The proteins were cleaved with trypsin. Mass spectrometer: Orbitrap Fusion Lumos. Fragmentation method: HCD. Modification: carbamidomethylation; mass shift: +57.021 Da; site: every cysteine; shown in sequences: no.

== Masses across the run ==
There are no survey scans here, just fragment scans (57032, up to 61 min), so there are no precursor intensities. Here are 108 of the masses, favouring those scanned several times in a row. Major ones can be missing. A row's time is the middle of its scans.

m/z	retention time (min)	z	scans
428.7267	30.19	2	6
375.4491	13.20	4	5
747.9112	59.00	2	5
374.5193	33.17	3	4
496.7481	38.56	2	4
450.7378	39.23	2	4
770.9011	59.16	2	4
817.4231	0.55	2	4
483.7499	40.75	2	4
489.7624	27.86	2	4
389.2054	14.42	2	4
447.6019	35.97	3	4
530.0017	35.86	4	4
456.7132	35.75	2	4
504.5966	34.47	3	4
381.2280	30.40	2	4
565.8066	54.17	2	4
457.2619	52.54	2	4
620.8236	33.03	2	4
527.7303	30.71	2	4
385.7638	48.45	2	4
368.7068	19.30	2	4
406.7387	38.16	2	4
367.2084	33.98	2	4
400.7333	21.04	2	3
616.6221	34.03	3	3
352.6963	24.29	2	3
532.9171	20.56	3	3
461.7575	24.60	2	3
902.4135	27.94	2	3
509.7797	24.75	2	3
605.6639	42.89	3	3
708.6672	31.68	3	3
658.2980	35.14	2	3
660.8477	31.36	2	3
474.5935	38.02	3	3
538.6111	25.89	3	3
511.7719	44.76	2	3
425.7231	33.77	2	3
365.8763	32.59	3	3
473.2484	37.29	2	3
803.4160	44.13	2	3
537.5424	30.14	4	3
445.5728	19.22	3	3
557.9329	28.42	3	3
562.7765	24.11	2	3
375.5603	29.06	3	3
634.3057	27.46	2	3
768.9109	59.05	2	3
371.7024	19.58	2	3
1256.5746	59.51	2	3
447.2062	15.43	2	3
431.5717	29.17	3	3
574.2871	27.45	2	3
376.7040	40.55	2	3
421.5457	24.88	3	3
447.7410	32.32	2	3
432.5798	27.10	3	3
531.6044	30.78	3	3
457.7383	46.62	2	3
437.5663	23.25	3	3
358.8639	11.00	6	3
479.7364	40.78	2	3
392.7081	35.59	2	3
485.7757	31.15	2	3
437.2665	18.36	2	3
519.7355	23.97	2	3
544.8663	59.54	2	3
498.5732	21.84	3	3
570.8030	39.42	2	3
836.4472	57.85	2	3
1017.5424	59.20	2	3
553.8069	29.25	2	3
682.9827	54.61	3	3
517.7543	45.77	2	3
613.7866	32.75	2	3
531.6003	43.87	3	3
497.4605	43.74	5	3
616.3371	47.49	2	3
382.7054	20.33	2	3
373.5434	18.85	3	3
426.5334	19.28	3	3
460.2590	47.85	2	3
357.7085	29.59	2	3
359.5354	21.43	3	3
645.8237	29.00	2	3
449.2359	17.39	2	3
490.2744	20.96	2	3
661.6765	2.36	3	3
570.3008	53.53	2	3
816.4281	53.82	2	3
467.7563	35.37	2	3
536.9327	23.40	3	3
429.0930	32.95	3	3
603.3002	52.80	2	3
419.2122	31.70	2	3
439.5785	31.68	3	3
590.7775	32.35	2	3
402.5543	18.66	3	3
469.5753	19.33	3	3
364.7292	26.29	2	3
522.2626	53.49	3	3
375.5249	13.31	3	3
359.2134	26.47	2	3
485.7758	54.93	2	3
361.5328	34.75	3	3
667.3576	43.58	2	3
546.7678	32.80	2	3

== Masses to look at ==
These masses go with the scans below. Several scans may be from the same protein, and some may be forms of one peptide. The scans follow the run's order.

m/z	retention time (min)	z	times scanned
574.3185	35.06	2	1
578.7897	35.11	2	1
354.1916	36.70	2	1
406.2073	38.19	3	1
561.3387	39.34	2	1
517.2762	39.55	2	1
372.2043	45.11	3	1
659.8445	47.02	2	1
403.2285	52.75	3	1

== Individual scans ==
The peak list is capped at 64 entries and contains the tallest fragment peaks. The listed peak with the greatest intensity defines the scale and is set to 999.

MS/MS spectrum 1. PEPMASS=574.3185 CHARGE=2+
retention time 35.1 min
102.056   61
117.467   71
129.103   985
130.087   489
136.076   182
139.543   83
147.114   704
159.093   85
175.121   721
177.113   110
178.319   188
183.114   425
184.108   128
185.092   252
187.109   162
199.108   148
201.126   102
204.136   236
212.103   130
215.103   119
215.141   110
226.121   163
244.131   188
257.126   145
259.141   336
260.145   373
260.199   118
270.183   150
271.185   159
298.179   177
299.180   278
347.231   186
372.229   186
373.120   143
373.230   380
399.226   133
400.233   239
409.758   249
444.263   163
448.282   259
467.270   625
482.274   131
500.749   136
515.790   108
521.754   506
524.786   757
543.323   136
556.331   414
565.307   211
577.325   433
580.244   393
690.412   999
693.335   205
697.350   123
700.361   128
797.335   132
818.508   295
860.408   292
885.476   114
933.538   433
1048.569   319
Ions assigned: y1 (147.114); y2 (260.199); y3 (347.231); y4 (448.282); y5 (577.325); y6 (690.412); y7 (818.508); y7++ (409.758); y8 (933.538); y8++ (467.270); y9 (1048.569); y9++ (524.786); b2 (215.103); b6 (700.361); y1-H2O (129.103); y1-NH3 (130.087); a2 (187.109); E immonium (102.056)
Hits:
* VDDKLETSIK [99%]

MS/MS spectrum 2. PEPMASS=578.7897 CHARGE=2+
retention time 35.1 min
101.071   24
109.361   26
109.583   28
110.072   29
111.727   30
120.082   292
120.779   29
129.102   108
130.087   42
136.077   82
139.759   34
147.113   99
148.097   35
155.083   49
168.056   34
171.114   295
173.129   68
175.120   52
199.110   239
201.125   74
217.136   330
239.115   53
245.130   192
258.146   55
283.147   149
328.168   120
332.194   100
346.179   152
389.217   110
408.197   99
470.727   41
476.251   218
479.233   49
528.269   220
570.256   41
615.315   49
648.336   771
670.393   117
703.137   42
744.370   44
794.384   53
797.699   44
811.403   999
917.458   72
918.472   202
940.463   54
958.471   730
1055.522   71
Ions assigned: y1 (147.113); y3 (332.194); y4 (389.217); y5 (476.251); y7 (648.336); y8 (811.403); y9 (958.471); y10 (1055.522); y10++ (528.269); b2 (199.110); b3 (346.179); y1-H2O (129.102); y1-NH3 (130.087); y2-NH3 (258.146); y9-H2O (940.463); b3-H2O (328.168); a2 (171.114); internal PF-CO (217.136); internal PF (245.130); internal PFY (408.197); internal PFYA (479.233); Q immonium (101.071); F immonium (120.082); Y immonium (136.077)
Hits:
* TPFYATSGGQK [99%]

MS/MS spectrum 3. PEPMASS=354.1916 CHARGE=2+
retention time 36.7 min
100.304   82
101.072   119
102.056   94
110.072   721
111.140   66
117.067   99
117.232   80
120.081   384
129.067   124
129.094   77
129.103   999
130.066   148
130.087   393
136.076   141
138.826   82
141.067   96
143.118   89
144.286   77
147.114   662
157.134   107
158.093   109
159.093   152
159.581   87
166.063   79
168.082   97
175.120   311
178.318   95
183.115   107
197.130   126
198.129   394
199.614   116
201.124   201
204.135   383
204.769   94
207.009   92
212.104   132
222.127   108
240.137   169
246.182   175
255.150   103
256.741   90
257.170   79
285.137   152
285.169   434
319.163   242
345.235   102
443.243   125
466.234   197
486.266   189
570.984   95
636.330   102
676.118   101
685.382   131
Ions assigned: y1 (147.114); y2 (204.135); y3 (319.163); y4 (466.234); b2 (129.067); y1-H2O (129.103); y1-NH3 (130.087); a2 (101.072); F immonium (120.081)
Hits:
* AGIFDGK [99%]

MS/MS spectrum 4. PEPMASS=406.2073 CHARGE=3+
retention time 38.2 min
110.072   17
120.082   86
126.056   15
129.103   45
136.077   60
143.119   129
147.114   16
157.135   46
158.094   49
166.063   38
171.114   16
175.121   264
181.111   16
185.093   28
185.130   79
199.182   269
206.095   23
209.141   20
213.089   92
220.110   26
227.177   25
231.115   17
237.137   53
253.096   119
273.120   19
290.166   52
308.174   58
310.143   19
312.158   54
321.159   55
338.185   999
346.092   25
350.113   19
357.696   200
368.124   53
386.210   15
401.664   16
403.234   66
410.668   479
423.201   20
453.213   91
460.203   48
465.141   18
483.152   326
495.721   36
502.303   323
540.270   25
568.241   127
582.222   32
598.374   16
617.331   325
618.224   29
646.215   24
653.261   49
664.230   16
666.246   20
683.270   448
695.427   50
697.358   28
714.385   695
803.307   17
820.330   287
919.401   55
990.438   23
Ions assigned: y1 (175.121); y2 (338.185); y3 (453.213); y4 (568.241); y5 (683.270); y6 (820.330); y6++ (410.668); y7 (919.401); y7++ (460.203); y8 (990.438); y8++ (495.721); b2 (227.177); y1-NH3 (158.094); y2-NH3 (321.159); y5-NH3 (666.246); y6-NH3 (803.307); y6-H2O++ (401.664); a2 (199.182); internal AV-CO (143.119); internal IA-CO (157.135); internal AV (171.114); internal IA (185.130); internal VH-CO (209.141); internal VH (237.137); internal HD (253.096); internal AVH (308.174); internal DDD (346.092); internal HDD (368.124); internal AVHD (423.201); internal HDDD (483.152); H immonium (110.072); Y immonium (136.077)
Hits:
* LIAVHDDDYR [99%]

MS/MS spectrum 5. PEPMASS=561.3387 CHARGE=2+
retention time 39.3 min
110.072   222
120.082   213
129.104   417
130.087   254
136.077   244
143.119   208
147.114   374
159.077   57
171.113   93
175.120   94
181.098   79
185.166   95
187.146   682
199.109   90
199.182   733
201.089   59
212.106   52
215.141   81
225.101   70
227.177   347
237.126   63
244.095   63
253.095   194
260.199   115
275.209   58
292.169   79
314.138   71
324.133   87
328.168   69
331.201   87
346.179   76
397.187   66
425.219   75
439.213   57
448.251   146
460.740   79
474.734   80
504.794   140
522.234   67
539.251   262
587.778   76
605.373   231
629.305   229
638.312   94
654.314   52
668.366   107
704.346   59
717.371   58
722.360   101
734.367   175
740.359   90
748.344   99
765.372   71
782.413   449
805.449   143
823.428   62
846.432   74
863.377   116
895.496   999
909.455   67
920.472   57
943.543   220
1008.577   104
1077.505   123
Ions assigned: y1 (147.114); y2 (275.209); y5 (668.366); y6 (782.413); y7 (895.496); y7++ (448.251); y8 (1008.577); y8++ (504.794); b2 (227.177); y1-H2O (129.104); y1-NH3 (130.087); a2 (199.182); Y immonium (136.077)
Hits:
* LLLNETYKK [99%]

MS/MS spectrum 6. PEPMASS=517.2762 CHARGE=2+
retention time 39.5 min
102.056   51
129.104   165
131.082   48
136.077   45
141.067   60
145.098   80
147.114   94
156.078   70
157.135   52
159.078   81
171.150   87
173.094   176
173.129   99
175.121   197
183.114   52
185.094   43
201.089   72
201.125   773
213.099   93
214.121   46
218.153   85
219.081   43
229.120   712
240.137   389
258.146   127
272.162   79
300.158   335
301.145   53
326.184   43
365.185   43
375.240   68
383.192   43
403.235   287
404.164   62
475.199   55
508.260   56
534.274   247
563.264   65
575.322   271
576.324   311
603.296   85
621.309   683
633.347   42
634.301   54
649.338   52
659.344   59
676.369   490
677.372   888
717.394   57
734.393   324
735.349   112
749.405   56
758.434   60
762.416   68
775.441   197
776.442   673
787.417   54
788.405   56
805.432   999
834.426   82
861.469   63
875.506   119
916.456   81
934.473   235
Ions assigned: y1 (147.114); y2 (218.153); y4 (403.235); y5 (534.274); y6 (621.309); y7 (734.393); y8 (805.432); y9 (934.473); b2 (229.120); b3 (300.158); y1-H2O (129.104); y6-H2O (603.296); y8-H2O (787.417); y8-NH3 (788.405); a2 (201.125); a3 (272.162); internal EA-CO (173.094); internal EA (201.089); internal SM (219.081); internal SMGQ (404.164); E immonium (102.056)
Hits:
* VEALSMGQAK [99%]

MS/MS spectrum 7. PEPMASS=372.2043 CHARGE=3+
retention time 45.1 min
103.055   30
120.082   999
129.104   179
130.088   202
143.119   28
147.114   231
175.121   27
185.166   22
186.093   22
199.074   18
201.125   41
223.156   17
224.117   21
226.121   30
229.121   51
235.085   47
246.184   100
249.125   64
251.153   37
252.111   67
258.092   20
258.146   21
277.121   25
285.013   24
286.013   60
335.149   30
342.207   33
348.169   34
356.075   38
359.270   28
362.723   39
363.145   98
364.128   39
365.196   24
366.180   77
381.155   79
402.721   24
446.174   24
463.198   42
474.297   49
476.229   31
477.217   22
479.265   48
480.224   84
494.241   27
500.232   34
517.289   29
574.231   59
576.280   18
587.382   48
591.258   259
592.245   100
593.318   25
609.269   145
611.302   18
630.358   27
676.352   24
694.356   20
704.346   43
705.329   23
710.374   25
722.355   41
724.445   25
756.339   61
Ions assigned: y1 (147.114); y2 (246.184); y3 (359.270); y4 (474.297); y5 (587.382); y6 (724.445); y6++ (362.723); b2 (277.121); b6 (756.339); y1-H2O (129.104); y1-NH3 (130.088); a2 (249.125); internal LD-CO (201.125); internal HL-CO (223.156); internal NH-CO (224.117); internal LD (229.121); internal HL (251.153); internal NH (252.111); internal LDI (342.207); internal ENH-H2O (363.145); internal NHL (365.196); internal HLD (366.180); internal ENH (381.155); internal HLDI (479.265); internal NHLD (480.224); internal ENHL (494.241); F immonium (120.082)
Hits:
* FENHLDIVK [99%]

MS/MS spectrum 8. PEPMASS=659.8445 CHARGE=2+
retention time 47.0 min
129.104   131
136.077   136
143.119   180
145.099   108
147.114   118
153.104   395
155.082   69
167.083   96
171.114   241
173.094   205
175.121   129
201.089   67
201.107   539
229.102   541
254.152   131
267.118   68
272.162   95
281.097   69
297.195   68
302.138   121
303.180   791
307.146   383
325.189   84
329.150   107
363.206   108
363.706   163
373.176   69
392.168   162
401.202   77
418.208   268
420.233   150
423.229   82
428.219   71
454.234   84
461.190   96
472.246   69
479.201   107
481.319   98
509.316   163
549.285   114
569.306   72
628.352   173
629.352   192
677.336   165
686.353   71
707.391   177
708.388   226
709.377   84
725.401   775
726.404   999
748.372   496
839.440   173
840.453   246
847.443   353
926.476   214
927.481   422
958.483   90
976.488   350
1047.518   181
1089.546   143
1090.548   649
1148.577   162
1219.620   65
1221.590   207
Ions assigned: y1 (147.114); y2 (307.146); y3 (420.233); y5 (677.336); y6 (748.372); y7 (847.443); y8 (976.488); y9 (1047.518); y10 (1148.577); y11 (1219.620); b2 (171.114); b3 (272.162); b5 (472.246); y1-H2O (129.104); y8-H2O (958.483); b2-H2O (153.104); b3-H2O (254.152); b4-H2O (325.189); b5-H2O (454.234); a2 (143.119); internal TAE (302.138); internal AQQ[Deamidated] (329.150); internal ATAE (373.176); internal EVAQ (428.219)
Hits:
* VATAEVAQQ[Deamidated]ICK [75%]
* VATAEVAQ[Deamidated]QICK [25%]

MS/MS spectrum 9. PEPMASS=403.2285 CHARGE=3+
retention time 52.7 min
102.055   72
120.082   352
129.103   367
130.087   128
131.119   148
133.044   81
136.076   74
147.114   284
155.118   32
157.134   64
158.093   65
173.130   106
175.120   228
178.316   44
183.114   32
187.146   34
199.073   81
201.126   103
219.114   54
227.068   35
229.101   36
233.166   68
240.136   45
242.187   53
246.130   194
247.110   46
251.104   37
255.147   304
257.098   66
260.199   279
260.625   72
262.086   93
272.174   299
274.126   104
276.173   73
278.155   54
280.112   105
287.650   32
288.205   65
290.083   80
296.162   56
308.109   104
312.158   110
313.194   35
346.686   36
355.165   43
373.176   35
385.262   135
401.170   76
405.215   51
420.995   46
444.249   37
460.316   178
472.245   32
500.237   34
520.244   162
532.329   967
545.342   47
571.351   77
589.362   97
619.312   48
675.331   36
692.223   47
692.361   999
Ions assigned: y1 (147.114); y2 (260.199); y3++ (187.146); y4 (460.316); y5 (589.362); b2 (276.173); b3 (405.215); b4 (520.244); b4++ (260.625); b5 (619.312); y1-H2O (129.103); y1-NH3 (130.087); y2-H2O (242.187); y5-H2O (571.351); internal KED-H2O (355.165); internal KED (373.176); internal KEDV (472.245); E immonium (102.055); F immonium (120.082)
Hits:
* FKEDVESILK [99%]

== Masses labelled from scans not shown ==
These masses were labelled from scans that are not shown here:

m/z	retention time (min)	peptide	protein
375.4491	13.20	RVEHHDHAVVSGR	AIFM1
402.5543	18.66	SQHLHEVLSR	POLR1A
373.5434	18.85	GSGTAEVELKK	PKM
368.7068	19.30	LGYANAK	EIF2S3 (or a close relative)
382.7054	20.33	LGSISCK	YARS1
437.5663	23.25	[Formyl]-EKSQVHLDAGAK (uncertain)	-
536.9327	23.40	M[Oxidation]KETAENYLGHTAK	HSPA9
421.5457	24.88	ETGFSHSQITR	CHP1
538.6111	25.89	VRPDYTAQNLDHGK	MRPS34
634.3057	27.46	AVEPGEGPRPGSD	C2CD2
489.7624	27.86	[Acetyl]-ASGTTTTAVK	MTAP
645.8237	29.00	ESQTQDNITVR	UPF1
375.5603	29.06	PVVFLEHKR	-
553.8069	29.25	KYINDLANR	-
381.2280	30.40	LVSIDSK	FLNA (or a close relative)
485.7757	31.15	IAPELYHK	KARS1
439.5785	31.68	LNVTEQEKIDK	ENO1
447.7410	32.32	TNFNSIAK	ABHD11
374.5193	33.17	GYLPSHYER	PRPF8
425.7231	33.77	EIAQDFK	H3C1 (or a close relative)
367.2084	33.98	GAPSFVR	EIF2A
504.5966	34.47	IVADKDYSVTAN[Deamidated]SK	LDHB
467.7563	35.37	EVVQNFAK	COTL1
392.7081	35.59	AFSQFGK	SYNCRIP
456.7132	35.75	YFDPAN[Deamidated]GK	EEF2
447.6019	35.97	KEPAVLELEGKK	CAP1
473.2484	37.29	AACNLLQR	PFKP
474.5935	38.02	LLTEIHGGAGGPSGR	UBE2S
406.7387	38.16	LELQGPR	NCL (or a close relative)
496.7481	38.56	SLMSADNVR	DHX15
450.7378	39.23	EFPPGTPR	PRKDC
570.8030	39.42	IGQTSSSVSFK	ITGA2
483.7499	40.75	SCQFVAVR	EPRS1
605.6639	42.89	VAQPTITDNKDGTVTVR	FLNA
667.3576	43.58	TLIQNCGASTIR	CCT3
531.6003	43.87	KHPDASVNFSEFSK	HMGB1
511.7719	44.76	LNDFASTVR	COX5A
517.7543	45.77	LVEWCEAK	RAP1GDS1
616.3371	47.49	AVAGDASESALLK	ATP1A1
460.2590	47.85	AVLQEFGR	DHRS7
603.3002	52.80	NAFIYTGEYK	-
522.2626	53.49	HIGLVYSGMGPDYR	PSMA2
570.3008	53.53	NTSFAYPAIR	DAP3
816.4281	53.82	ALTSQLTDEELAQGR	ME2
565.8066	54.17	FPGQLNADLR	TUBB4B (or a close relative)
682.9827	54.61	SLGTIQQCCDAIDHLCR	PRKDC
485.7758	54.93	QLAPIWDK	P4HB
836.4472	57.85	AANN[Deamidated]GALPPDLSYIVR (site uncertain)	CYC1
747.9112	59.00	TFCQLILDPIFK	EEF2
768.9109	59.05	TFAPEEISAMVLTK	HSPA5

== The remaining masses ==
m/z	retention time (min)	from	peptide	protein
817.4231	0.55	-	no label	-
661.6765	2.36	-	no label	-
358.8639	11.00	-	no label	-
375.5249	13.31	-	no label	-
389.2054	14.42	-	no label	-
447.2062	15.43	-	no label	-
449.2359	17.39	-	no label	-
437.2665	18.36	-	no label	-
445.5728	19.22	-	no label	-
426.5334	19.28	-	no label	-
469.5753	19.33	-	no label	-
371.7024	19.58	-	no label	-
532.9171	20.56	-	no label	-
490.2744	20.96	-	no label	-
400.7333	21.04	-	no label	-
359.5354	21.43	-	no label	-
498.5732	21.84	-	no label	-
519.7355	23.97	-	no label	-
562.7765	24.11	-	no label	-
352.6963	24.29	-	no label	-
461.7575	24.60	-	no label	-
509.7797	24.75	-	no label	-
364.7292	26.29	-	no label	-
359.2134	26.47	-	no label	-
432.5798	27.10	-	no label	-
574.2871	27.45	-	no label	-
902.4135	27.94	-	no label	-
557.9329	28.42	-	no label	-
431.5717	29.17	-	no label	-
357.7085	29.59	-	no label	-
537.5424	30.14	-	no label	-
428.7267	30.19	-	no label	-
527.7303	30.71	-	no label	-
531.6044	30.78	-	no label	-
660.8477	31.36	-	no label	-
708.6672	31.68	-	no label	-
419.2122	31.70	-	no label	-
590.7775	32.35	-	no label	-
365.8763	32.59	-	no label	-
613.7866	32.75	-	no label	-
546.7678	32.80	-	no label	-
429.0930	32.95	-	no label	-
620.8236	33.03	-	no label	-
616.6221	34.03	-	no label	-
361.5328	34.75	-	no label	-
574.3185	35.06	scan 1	VDDKLETSIK	-
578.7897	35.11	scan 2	TPFYATSGGQK	-
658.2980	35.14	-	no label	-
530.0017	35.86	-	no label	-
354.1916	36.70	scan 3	AGIFDGK	-
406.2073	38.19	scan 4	LIAVHDDDYR	-
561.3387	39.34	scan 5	LLLNETYKK	-
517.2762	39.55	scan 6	VEALSMGQAK	-
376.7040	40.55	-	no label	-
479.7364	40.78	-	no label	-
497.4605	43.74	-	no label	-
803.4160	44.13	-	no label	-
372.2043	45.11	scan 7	FENHLDIVK	-
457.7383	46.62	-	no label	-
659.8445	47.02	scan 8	VATAEVAQQ[Deamidated]ICK (site uncertain)	-
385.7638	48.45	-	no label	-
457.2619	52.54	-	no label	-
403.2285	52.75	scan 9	FKEDVESILK	-
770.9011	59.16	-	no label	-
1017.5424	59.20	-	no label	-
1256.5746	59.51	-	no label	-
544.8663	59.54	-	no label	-